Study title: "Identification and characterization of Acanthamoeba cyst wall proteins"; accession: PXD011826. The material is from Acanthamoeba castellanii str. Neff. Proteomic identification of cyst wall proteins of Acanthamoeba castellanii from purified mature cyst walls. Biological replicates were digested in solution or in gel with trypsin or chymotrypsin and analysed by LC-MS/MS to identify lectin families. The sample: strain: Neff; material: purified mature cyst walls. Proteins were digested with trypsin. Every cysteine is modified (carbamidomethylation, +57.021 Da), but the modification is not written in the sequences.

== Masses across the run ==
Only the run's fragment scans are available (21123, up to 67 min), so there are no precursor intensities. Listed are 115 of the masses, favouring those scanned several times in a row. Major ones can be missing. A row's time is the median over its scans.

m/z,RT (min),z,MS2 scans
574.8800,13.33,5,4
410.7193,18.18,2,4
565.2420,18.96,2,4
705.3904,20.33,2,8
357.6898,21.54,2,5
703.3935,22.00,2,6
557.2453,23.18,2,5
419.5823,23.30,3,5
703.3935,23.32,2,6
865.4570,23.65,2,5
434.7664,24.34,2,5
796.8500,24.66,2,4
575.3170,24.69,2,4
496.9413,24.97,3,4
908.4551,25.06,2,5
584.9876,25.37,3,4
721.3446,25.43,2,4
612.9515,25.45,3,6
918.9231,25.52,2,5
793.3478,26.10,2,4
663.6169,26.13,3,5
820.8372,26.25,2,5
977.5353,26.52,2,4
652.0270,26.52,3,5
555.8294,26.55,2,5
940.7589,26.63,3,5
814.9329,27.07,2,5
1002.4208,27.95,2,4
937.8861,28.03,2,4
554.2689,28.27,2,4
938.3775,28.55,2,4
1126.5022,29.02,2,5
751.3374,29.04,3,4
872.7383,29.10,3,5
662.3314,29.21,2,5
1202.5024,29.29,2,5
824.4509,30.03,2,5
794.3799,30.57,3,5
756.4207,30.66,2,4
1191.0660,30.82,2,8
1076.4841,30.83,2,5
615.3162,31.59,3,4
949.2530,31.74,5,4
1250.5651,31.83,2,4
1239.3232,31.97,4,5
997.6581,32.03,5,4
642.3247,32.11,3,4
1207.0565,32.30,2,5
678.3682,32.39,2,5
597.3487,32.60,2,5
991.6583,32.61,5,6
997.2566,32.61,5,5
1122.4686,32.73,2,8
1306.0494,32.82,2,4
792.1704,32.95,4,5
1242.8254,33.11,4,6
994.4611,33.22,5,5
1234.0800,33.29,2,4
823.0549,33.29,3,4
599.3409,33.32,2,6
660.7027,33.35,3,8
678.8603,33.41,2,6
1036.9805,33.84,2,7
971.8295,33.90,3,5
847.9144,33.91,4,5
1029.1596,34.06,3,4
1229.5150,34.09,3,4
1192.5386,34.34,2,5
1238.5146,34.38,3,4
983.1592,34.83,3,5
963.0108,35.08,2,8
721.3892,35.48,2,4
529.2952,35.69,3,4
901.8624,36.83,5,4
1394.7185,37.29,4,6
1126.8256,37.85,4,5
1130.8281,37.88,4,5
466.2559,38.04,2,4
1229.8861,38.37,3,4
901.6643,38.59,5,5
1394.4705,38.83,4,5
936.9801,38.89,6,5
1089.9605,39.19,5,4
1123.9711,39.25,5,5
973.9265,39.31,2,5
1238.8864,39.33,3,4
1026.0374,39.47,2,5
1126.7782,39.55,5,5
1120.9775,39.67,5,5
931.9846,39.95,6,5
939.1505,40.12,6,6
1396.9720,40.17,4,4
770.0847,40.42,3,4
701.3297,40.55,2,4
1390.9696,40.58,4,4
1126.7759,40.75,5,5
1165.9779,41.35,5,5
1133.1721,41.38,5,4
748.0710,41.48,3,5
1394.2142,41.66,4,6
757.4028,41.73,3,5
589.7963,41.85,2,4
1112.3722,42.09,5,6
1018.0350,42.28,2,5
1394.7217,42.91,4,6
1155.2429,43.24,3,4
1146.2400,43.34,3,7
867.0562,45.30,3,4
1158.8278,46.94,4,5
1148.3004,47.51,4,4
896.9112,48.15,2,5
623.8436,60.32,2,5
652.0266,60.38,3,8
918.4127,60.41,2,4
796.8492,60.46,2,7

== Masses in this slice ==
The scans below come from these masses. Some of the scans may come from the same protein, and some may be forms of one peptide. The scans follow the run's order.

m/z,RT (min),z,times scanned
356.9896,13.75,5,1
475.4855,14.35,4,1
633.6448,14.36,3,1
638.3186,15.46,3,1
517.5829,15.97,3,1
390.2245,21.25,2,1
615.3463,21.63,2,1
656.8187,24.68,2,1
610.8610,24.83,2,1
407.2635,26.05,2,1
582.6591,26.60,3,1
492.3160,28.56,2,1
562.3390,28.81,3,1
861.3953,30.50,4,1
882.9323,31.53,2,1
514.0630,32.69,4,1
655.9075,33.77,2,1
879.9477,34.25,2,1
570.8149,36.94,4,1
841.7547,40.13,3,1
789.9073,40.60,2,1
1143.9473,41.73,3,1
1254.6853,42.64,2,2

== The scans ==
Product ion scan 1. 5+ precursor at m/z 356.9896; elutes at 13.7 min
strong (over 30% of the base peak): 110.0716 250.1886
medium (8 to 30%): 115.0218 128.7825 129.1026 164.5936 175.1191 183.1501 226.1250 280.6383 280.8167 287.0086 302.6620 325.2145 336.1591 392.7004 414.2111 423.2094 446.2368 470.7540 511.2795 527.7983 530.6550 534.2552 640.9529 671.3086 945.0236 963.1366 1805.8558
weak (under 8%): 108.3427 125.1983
First choice: REHHVQPIIHETER - fairly confident
Fragment assignments: imm. H at 110.0716, y1+ at 175.1191, b4++ at 280.6383, y5++ at 336.1591, y6++ at 392.7004, b3+ at 423.2094, y4+ at 534.2552, y5+ at 671.3086

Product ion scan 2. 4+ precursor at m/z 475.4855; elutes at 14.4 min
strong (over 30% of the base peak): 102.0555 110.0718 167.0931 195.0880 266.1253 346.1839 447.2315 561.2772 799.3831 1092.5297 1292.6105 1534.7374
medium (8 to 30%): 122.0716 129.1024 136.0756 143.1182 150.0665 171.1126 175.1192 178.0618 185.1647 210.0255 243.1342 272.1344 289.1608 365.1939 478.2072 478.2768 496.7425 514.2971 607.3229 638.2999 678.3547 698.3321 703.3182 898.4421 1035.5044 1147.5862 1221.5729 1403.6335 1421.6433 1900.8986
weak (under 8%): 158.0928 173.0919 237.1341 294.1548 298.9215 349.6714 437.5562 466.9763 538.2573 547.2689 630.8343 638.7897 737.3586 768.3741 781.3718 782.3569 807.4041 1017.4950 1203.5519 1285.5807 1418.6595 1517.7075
First choice: GHAVLEAEGHVTHNTGGGR - confident
Fragment assignments: imm. E at 102.0555, imm. H at 110.0718, int AV-CO at 143.1182, y1-NH3+ at 158.0928, a2+ at 167.0931, int AV at 171.1126, y1+ at 175.1192, b2+ at 195.0880, int HV at 237.1341, int LE at 243.1342, b3+ at 266.1253, y3-NH3+ at 272.1344, y3+ at 289.1608, int GHV at 294.1548, y4+ at 346.1839, y7++ at 349.6714, b4+ at 365.1939, y5+ at 447.2315, b5+ at 478.2768, y11-NH3++ at 538.2573, y6+ at 561.2772, b6+ at 607.3229, y13-NH3++ at 638.2999, b7+ at 678.3547, y7+ at 698.3321, b15-H2O++ at 768.3741, y8-H2O+ at 781.3718, y8-NH3+ at 782.3569, y8+ at 799.3831, b8+ at 807.4041, y9+ at 898.4421, y10-H2O+ at 1017.4950, y10+ at 1035.5044, y11+ at 1092.5297, y12-H2O+ at 1203.5519, y12+ at 1221.5729, y13+ at 1292.6105, y14-H2O+ at 1403.6335, y14+ at 1421.6433, y15-NH3+ at 1517.7075, y15+ at 1534.7374

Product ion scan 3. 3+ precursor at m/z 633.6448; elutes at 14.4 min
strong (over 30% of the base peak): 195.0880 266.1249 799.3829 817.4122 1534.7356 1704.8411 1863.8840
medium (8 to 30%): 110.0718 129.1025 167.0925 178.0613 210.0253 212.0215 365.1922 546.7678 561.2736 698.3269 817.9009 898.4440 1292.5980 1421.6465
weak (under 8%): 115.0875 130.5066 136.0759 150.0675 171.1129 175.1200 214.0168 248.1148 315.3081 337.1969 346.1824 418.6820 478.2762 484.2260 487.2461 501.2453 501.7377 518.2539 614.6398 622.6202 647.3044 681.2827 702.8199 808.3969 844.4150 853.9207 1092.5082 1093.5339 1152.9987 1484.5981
The same neutral mass as scan 2, at another charge and at about the same time. The peaks in common include scan 2's y4+, y6+, y7+, y8+, y9+, y13+, y14+ and y15+.
First choice: GHAVLEAEGHVTHNTGGGR - confident
Fragment assignments: imm. H at 110.0718, a2+ at 167.0925, int AV at 171.1129, y1+ at 175.1200, b2+ at 195.0880, b3-H2O+ at 248.1148, b3+ at 266.1249, a4+ at 337.1969, y4+ at 346.1824, b4+ at 365.1922, b5+ at 478.2762, b10++ at 501.2453, y10++ at 518.2539, y11++ at 546.7678, y6+ at 561.2736, y18+++ at 614.6398, y7+ at 698.3269, y14-NH3++ at 702.8199, y8+ at 799.3829, y16-H2O++ at 808.3969, y16++ at 817.4122, y17-NH3++ at 844.4150, y9+ at 898.4440, y13+ at 1292.5980, y14+ at 1421.6465, y15+ at 1534.7356, y17+ at 1704.8411

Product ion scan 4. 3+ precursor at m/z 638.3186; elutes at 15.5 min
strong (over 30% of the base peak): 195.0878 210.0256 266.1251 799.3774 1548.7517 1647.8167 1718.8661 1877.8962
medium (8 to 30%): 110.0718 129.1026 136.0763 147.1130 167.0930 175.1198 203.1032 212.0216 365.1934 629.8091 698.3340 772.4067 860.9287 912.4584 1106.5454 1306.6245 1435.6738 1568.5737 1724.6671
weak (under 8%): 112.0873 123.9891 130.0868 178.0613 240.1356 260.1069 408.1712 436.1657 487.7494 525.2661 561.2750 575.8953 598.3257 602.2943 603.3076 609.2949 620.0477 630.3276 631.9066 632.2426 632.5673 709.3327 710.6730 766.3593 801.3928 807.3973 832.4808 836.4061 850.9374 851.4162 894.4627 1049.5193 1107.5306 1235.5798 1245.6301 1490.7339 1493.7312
First choice: unassigned

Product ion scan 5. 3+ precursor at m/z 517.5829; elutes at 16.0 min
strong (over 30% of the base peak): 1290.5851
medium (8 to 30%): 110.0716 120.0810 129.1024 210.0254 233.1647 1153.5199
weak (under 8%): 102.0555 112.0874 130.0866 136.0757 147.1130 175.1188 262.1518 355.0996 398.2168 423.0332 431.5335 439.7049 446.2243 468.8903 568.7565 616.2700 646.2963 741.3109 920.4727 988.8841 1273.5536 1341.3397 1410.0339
First choice: FIHNESERFESR - fairly confident
Fragment assignments: imm. E at 102.0555, imm. H at 110.0716, imm. R-NH3 at 112.0874, imm. F at 120.0810, y1+ at 175.1188, a2+ at 233.1647, y2+ at 262.1518, b3+ at 398.2168, y9-NH3++ at 568.7565, y9+ at 1153.5199, y10-NH3+ at 1273.5536, y10+ at 1290.5851

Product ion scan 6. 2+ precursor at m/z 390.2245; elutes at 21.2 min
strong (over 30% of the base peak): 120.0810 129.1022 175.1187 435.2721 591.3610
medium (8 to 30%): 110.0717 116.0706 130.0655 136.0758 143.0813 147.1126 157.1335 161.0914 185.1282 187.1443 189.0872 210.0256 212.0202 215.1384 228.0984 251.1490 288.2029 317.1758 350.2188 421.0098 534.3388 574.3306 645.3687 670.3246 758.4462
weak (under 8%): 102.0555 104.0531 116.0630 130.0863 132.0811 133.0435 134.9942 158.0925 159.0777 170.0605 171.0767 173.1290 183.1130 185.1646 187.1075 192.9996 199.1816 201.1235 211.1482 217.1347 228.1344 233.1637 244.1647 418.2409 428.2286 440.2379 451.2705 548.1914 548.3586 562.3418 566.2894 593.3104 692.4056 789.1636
First choice: STGVFLR - confident
Fragment assignments: imm. F at 120.0810, y1-NH3+ at 158.0925, a2+ at 161.0914, b2-H2O+ at 171.0767, y1+ at 175.1187, b2+ at 189.0872, b3-H2O+ at 228.0984, y2+ at 288.2029, y3-NH3+ at 418.2409, y3+ at 435.2721, y4+ at 534.3388, y5-NH3+ at 574.3306, y5+ at 591.3610, y6+ at 692.4056

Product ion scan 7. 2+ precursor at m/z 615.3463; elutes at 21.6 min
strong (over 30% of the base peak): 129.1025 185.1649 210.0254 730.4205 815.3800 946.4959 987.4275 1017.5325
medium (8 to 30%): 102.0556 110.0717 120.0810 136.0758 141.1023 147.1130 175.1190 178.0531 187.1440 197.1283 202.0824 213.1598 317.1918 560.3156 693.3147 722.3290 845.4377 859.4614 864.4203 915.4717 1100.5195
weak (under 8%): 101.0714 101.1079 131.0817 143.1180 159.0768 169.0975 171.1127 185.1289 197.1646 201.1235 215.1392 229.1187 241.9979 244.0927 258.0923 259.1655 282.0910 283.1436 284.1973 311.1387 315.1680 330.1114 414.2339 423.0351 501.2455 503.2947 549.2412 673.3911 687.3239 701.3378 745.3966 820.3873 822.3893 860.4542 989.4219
First choice: VIASEGLGSVAAR - confident
Fragment assignments: imm. E at 102.0556, y1+ at 175.1190, a2+ at 185.1649, b2+ at 213.1598, b3+ at 284.1973, int GLGS at 315.1680, y3+ at 317.1918, y5+ at 503.2947, y6+ at 560.3156, y8+ at 730.4205, y9+ at 859.4614, y10+ at 946.4959, y11+ at 1017.5325

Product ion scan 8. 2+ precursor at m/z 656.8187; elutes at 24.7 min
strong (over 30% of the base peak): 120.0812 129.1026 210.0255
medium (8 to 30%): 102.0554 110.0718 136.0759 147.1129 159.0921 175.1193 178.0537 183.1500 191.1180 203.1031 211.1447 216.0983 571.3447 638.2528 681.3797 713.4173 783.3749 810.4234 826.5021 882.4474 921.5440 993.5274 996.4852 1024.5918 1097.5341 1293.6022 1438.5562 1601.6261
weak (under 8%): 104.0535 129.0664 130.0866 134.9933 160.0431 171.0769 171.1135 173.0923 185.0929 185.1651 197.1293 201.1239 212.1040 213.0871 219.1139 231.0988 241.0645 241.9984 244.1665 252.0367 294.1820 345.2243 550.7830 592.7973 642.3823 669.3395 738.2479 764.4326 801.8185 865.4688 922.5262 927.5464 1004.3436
First choice: TNTNVNEAFFR - confident
Fragment assignments: imm. E at 102.0554, imm. F at 120.0812, y1+ at 175.1193, b2+ at 216.0983, y5+ at 669.3395, y6+ at 783.3749, y7+ at 882.4474, y8+ at 996.4852, y9+ at 1097.5341

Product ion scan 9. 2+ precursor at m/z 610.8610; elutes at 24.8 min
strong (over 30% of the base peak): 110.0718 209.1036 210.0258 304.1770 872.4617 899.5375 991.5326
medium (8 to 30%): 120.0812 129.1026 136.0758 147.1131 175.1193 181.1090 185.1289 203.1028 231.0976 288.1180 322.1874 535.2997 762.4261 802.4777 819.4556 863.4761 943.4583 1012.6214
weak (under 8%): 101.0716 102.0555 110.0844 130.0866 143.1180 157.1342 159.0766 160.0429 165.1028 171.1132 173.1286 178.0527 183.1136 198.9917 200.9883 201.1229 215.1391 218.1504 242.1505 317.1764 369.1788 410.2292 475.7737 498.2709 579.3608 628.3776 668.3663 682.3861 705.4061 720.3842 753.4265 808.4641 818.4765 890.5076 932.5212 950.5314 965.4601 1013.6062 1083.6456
First choice: HALPPGFVLAAK - confident
Fragment assignments: imm. H at 110.0718, imm. F at 120.0812, y1-H2O+ at 129.1026, y1-NH3+ at 130.0866, y1+ at 147.1131, int AL-CO at 157.1342, a2+ at 181.1090, int AL at 185.1289, y2-NH3+ at 201.1229, b2+ at 209.1036, y2+ at 218.1504, b3-H2O+ at 304.1770, b3+ at 322.1874, b8++ at 410.2292, int PPGFV at 498.2709, b7+ at 720.3842, y8+ at 802.4777, b8+ at 819.4556, y9+ at 899.5375, y10+ at 1012.6214

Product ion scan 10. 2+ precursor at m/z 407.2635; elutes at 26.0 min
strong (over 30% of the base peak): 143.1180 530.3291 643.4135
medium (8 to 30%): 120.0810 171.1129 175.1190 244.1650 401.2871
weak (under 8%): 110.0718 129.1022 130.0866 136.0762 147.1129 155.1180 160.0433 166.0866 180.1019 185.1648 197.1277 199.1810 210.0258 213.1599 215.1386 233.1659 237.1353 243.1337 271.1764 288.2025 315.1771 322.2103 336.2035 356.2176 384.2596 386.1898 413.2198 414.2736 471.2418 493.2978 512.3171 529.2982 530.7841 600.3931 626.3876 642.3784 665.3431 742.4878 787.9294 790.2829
First choice: AVLEIIR - confident
Fragment assignments: a2+ at 143.1180, b2+ at 171.1129, y1+ at 175.1190, int VL-CO at 185.1648, int VL at 213.1599, int LE-CO at 215.1386, int LE at 243.1337, y2-NH3+ at 271.1764, y2+ at 288.2025, y5++ at 322.2103, int LEI at 356.2176, y3-NH3+ at 384.2596, y3+ at 401.2871, y4-H2O+ at 512.3171, y4+ at 530.3291, y5-NH3+ at 626.3876, y5+ at 643.4135, y6+ at 742.4878

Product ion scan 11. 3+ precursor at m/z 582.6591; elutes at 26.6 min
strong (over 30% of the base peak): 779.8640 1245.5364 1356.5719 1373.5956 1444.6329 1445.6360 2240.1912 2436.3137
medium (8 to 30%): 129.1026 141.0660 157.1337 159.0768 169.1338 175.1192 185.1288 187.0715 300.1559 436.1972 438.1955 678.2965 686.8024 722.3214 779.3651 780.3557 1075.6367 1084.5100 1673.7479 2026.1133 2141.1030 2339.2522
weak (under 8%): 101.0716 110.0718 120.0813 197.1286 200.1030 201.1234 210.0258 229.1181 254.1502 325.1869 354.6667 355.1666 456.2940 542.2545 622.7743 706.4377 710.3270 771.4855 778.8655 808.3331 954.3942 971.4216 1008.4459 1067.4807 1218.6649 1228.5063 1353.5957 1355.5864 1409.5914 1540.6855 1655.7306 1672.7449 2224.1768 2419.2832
First choice: no confident match

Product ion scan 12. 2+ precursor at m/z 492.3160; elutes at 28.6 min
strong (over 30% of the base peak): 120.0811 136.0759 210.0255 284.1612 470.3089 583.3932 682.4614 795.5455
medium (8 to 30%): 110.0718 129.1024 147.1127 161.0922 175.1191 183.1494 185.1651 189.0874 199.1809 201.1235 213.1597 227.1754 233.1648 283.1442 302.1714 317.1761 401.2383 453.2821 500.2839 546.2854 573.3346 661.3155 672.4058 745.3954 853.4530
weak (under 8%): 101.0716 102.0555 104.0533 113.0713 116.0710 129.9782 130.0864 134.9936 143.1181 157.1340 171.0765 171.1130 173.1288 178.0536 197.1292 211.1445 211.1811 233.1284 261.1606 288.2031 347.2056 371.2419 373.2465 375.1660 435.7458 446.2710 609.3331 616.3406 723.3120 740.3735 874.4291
First choice: TSLVLPVVR - confident
Fragment assignments: a2+ at 161.0922, b2-H2O+ at 171.0765, int SL-CO at 173.1288, y1+ at 175.1191, int LP-CO at 183.1494, int LV-CO at 185.1651, b2+ at 189.0874, int PV at 197.1292, int SL at 201.1235, int LP at 211.1445, int LV at 213.1597, b3-H2O+ at 284.1612, b3+ at 302.1714, a4+ at 373.2465, b4+ at 401.2383, y4-NH3+ at 453.2821, y4+ at 470.3089, y5+ at 583.3932, y6+ at 682.4614, y7+ at 795.5455

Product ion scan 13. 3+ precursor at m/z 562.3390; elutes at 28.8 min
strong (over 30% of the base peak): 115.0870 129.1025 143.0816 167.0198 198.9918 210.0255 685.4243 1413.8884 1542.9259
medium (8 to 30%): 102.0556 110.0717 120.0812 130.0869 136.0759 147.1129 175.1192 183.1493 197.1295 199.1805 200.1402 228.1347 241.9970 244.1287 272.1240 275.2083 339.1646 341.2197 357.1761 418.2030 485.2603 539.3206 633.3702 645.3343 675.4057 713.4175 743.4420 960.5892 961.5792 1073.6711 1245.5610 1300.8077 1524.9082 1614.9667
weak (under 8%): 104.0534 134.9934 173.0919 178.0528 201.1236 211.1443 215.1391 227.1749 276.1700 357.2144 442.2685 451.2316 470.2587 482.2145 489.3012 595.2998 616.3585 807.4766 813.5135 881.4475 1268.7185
First choice: AAELNLLFKPVVDKK - confident
Fragment assignments: imm. E at 102.0556, a2+ at 115.0870, imm. F at 120.0812, y1-H2O+ at 129.1025, y1-NH3+ at 130.0869, b2+ at 143.0816, y1+ at 147.1129, a3+ at 244.1287, b3+ at 272.1240, y2+ at 275.2083, int ELN-H2O at 339.1646, int LNL at 341.2197, int ELN at 357.1761, int VVDK at 442.2685, int ELNL at 470.2587, y4+ at 489.3012, int PVVDK at 539.3206, y6+ at 685.4243, y7+ at 813.5135, y8+ at 960.5892, y9+ at 1073.6711, y11+ at 1300.8077, y12+ at 1413.8884, y13-H2O+ at 1524.9082, y13+ at 1542.9259

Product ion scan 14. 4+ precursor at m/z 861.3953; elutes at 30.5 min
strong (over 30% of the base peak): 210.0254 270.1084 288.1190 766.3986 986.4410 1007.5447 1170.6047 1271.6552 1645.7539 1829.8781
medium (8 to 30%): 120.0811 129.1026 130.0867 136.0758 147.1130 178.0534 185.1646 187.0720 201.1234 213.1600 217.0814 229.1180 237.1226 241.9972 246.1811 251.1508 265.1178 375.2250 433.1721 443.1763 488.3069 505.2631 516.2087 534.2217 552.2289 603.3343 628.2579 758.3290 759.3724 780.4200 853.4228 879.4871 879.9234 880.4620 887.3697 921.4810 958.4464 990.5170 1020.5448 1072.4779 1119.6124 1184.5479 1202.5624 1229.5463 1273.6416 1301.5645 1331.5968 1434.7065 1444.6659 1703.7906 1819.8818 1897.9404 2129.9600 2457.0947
First choice: DLEEDREVPTEDGQALSEKFNCDFLEASAK - fairly confident
Fragment assignments: imm. F at 120.0811, y1-H2O+ at 129.1026, y1-NH3+ at 130.0867, y1+ at 147.1130, a2+ at 201.1234, b2+ at 229.1180, int EAS-H2O at 270.1084, int EAS at 288.1190, int PTED at 443.1763, y5+ at 505.2631, int PTEDGQ at 628.2579, b6+ at 758.3290, y15++ at 879.9234, b7+ at 887.3697, a8+ at 958.4464, b8+ at 986.4410, b10+ at 1184.5479, y11+ at 1301.5645, y14+ at 1645.7539, y16+ at 1829.8781, y19+ at 2129.9600, y22+ at 2457.0947

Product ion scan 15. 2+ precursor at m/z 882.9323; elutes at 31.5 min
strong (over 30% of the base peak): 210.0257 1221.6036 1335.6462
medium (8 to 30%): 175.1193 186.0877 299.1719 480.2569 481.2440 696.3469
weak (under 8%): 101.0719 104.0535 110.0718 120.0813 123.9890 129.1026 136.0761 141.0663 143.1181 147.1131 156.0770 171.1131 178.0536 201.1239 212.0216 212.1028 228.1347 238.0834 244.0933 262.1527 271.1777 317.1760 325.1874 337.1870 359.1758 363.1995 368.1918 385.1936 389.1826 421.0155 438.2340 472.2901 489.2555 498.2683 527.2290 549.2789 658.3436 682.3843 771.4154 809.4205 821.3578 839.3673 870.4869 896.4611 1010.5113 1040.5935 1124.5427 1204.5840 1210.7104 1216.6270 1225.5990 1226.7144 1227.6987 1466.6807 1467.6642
First choice: no reliable match

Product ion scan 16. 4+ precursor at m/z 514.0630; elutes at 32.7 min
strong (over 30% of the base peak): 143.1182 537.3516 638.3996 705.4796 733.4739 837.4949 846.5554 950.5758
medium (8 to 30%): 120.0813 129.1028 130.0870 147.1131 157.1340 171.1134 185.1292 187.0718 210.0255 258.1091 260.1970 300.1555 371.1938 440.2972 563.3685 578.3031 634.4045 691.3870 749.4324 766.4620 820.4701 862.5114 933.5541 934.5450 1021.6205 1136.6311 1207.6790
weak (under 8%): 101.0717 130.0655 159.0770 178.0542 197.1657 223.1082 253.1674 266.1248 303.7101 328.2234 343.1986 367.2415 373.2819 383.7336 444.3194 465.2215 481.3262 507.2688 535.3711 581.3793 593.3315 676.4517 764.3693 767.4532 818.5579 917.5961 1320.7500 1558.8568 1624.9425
First choice: GLIRPPVLADALAQGHAILK - confident
Fragment assignments: imm. Q at 101.0717, y1-H2O+ at 129.1028, y1-NH3+ at 130.0870, a2+ at 143.1182, y1+ at 147.1131, int LA-CO at 157.1340, int AD-CO at 159.0770, b2+ at 171.1134, int LA at 185.1292, int AD at 187.0718, int ADA at 258.1091, y2+ at 260.1970, int GHA at 266.1248, int LAD at 300.1555, b7++ at 367.2415, int LADA at 371.1938, y3+ at 373.2819, y7++ at 383.7336, b4+ at 440.2972, y4+ at 444.3194, b5+ at 537.3516, y5+ at 581.3793, int PPVLAD at 593.3315, b6+ at 634.4045, y6+ at 638.3996, a7+ at 705.4796, b7+ at 733.4739, y7-NH3+ at 749.4324, y7+ at 766.4620, a8+ at 818.5579, y8-NH3+ at 820.4701, y8+ at 837.4949, b8+ at 846.5554, b9+ at 917.5961, y9-NH3+ at 933.5541, y9+ at 950.5758, y10+ at 1021.6205, y11+ at 1136.6311, y12+ at 1207.6790, y13+ at 1320.7500

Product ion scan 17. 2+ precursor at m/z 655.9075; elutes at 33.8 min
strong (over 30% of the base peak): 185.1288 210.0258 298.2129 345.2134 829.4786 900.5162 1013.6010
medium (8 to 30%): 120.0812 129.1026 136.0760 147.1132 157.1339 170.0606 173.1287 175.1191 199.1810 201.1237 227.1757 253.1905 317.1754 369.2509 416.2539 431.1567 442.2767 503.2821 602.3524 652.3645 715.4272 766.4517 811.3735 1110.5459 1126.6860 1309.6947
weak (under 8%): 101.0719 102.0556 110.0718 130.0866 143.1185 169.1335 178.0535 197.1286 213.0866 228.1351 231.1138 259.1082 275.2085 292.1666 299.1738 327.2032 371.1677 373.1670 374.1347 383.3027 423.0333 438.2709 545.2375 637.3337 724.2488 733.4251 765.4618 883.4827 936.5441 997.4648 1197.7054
First choice: LALLANLVSAPTK - confident
Fragment assignments: y1-H2O+ at 129.1026, y1-NH3+ at 130.0866, y1+ at 147.1132, a2+ at 157.1339, b2+ at 185.1288, int LL-CO at 199.1810, int LL at 227.1757, int NL at 228.1351, b3+ at 298.2129, int LAN at 299.1738, y3-H2O+ at 327.2032, y3+ at 345.2134, int ALLA at 369.2509, y4+ at 416.2539, y5+ at 503.2821, y6+ at 602.3524, y8+ at 829.4786, y9-NH3+ at 883.4827, y9+ at 900.5162, y10+ at 1013.6010, y11+ at 1126.6860

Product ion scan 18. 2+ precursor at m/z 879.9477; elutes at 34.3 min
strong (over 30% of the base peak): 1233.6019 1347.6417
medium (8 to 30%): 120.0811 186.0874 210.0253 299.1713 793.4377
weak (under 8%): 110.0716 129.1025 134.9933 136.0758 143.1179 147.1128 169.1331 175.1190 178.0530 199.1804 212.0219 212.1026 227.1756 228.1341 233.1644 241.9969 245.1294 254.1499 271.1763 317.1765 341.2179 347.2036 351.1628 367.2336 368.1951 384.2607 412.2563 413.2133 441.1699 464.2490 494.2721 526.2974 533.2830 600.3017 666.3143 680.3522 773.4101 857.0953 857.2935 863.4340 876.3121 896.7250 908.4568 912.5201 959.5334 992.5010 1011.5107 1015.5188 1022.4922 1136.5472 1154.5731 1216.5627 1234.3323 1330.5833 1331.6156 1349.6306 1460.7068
First choice: ANLLNPNNDLFWTAR - confident
Fragment assignments: imm. F at 120.0811, y1+ at 175.1190, b2+ at 186.0874, int LL-CO at 199.1804, int NP at 212.1026, int LL at 227.1756, int NL at 228.1341, a3+ at 271.1763, b3+ at 299.1713, int NLL at 341.2179, y3+ at 347.2036, a4+ at 384.2607, b4+ at 412.2563, int PNND at 441.1699, b5+ at 526.2974, y4+ at 533.2830, y5+ at 680.3522, y6+ at 793.4377, y7+ at 908.4568, y9+ at 1136.5472, y10+ at 1233.6019, y11+ at 1347.6417

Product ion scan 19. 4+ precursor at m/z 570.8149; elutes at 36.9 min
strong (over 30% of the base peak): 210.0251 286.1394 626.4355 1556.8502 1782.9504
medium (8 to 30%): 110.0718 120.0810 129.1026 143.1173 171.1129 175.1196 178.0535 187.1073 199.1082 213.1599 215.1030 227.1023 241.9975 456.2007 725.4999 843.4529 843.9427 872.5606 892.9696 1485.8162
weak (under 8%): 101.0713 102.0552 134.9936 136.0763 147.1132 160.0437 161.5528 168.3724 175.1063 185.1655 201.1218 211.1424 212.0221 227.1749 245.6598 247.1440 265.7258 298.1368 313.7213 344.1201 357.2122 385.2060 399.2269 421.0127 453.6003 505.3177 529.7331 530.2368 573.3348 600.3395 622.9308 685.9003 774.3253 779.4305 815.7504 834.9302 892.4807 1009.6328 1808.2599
First choice: VADVLPEADFVDHFVPLIKR - confident
Fragment assignments: imm. E at 102.0552, imm. H at 110.0718, imm. F at 120.0810, a2+ at 143.1173, b2+ at 171.1129, y1+ at 175.1196, int VL-CO at 185.1655, int DV-CO at 187.1073, int PE-CO at 199.1082, int LP at 211.1424, int VL at 213.1599, int DV at 215.1030, int PE at 227.1023, int LI at 227.1749, int FV at 247.1440, b3+ at 286.1394, int PEA at 298.1368, y5++ at 313.7213, a4+ at 357.2122, b4+ at 385.2060, y8++ at 505.3177, y5+ at 626.4355, y11++ at 685.9003, y6+ at 725.4999, y14-NH3++ at 834.9302, y14++ at 843.4529, y7+ at 872.5606, y8+ at 1009.6328, y12+ at 1485.8162, y13+ at 1556.8502, y15+ at 1782.9504

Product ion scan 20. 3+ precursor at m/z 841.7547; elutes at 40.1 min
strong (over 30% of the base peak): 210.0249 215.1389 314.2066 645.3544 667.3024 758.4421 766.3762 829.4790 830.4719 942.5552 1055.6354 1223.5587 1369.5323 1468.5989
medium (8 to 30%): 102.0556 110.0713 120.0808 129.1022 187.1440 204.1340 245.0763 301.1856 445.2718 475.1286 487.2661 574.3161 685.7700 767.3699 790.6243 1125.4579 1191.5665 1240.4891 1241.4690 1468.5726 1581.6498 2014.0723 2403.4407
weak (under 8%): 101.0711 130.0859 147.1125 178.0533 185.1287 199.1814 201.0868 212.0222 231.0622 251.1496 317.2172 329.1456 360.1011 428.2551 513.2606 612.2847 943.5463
First choice: HLTDEAVDDEDEVLLALAEQLGK - confident
Fragment assignments: imm. Q at 101.0711, imm. E at 102.0556, imm. H at 110.0713, y1-H2O+ at 129.1022, y1-NH3+ at 130.0859, y1+ at 147.1125, int LA at 185.1287, int LT-CO at 187.1440, int EA at 201.0868, y2+ at 204.1340, int LT at 215.1389, int DD at 231.0622, int DE at 245.0763, b2+ at 251.1496, y3+ at 317.2172, int AEQ at 329.1456, int DDE at 360.1011, y4-NH3+ at 428.2551, y4+ at 445.2718, int DDED at 475.1286, y5+ at 574.3161, y6+ at 645.3544, b6+ at 667.3024, y7+ at 758.4421, b7+ at 766.3762, y8+ at 829.4790, y9+ at 942.5552, y10+ at 1055.6354, b10+ at 1125.4579, b11+ at 1240.4891, b12+ at 1369.5323, b13+ at 1468.5989

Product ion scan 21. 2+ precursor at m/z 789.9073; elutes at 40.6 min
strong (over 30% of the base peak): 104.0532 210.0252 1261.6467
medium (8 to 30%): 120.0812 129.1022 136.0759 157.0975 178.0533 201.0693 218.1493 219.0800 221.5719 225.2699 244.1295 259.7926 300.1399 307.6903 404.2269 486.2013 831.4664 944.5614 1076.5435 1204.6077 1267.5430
First choice: MSVGEMLTNIVWAK - fairly confident
Fragment assignments: imm. M at 104.0532, y1-H2O+ at 129.1022, int VG at 157.0975, b2-H2O+ at 201.0693, y2+ at 218.1493, b2+ at 219.0800, int SVG at 244.1295, b3-H2O+ at 300.1399, y3+ at 404.2269, b5-H2O+ at 486.2013, y7+ at 831.4664, y8+ at 944.5614, y11+ at 1261.6467

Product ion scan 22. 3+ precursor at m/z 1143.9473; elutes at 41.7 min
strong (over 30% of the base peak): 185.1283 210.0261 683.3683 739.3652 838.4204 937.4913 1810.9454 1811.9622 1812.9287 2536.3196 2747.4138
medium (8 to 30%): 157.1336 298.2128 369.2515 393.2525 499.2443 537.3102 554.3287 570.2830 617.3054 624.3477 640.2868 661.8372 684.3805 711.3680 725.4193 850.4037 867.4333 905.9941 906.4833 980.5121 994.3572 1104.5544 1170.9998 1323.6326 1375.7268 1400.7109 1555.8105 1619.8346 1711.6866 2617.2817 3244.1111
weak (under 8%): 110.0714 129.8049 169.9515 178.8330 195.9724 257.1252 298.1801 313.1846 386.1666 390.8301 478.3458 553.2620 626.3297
First choice: AILAGQEPDPTTGAVVVPISLATTFLQDSPGVHK - fairly confident
Fragment assignments: imm. H at 110.0714, a2+ at 157.1336, b2+ at 185.1283, int AGQ at 257.1252, b3+ at 298.2128, b4+ at 369.2515, int AGQE at 386.1666, y5+ at 537.3102, b6+ at 554.3287, y6+ at 624.3477, b7+ at 683.3683, y7+ at 739.3652, y8-NH3+ at 850.4037, y8+ at 867.4333, y17++ at 905.9941, y9+ at 980.5121, y13+ at 1400.7109, b17+ at 1619.8346, y17+ at 1810.9454, b19-H2O+ at 1811.9622, y27+ at 2747.4138

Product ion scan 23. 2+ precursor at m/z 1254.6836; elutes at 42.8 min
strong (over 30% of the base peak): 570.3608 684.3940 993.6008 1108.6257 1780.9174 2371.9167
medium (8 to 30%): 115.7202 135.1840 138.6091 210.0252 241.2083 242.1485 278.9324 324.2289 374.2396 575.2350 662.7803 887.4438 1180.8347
First choice: FGTPLLVEDVESIDPVLNPVLNK - fairly confident
Fragment assignments: y3+ at 374.2396, y5+ at 570.3608, y6+ at 684.3940, y9+ at 993.6008, y10+ at 1108.6257, y16+ at 1780.9174

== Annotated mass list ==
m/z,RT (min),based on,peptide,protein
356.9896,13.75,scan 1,REHHVQPIIHETER,Uncharacterized protein (L8GPL4)
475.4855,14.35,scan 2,GHAVLEAEGHVTHNTGGGR,Uncharacterized protein (L8GFX1)
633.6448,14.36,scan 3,GHAVLEAEGHVTHNTGGGR,Uncharacterized protein (L8GFX1)
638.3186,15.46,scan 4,unknown,-
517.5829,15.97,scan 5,FIHNESERFESR,Phosphoribosylformylglycinamidine synthase (L8H1Z5)
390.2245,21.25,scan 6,STGVFLR,Uncharacterized protein (L8GFX1)
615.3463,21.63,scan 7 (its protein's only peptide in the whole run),VIASEGLGSVAAR,MRPL25 domain-containing protein (L8HDP9) (rests on one peptide)
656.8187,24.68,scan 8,TNTNVNEAFFR,small monomeric GTPase (L8GZS5)
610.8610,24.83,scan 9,HALPPGFVLAAK,Zinc finger (CCCHtype) family protein (L8GGG5)
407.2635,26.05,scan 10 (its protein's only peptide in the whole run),AVLEIIR,"Replication protein A2 family protein, putative (L8GGY6) (rests on one peptide)"
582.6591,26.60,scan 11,unknown,-
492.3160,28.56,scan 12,TSLVLPVVR,HEAT repeat containing protein (L8HMM8)
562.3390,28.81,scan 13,AAELNLLFKPVVDKK,Zinc finger (CCCHtype) family protein (L8GGG5)
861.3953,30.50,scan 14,DLEEDREVPTEDGQALSEKFNCDFLEASAK,small monomeric GTPase (L8GZS5)
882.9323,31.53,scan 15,unknown,-
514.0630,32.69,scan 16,GLIRPPVLADALAQGHAILK,Uncharacterized protein (L8GFX1)
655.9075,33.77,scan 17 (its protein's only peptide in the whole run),LALLANLVSAPTK,Cellulase (Glycosyl hydrolase family 5) subfamily protein (L8H0H6) (rests on one peptide)
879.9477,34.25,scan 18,ANLLNPNNDLFWTAR,Uncharacterized protein (L8GFX1)
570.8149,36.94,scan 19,VADVLPEADFVDHFVPLIKR,HEAT repeat containing protein (L8HMM8)
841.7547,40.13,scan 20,HLTDEAVDDEDEVLLALAEQLGK,HEAT repeat containing protein (L8HMM8)
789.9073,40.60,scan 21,MSVGEMLTNIVWAK,Phosphoribosylformylglycinamidine synthase (L8H1Z5)
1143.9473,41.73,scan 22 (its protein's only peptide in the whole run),AILAGQEPDPTTGAVVVPISLATTFLQDSPGVHK,cystathionine gamma-lyase (L8GNB3) (rests on one peptide)
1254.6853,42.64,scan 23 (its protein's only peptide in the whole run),FGTPLLVEDVESIDPVLNPVLNK,"Dynein heavy chain, cytoplasmic (L8HCA8) (rests on one peptide)"

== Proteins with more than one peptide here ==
- Scans 2, 3, 6, 16 and 18: 4 peptides of Uncharacterized protein (ACA1_274960, L8GFX1). These scans cover residues 108-142, 392-410 and 599-605 of its 714 residues.
- Scans 5 and 21: 2 peptides of Phosphoribosylformylglycinamidine synthase (ACA1_269350, L8H1Z5). These scans cover residues 700-713 and 1164-1175 of its 1314 residues.
- Scans 8 and 14: 2 peptides of small monomeric GTPase (ACA1_045310, L8GZS5). These scans cover residues 123-163 of its 193 residues.
- Scans 9 and 13: 2 peptides of Zinc finger (CCCHtype) family protein (ACA1_189570, L8GGG5). These scans cover residues 73-87 and 202-213 of its 358 residues.
- Scans 12, 19 and 20: 3 peptides of HEAT repeat containing protein (ACA1_074180, L8HMM8). These scans cover residues 49-71, 111-130 and 238-246 of its 580 residues.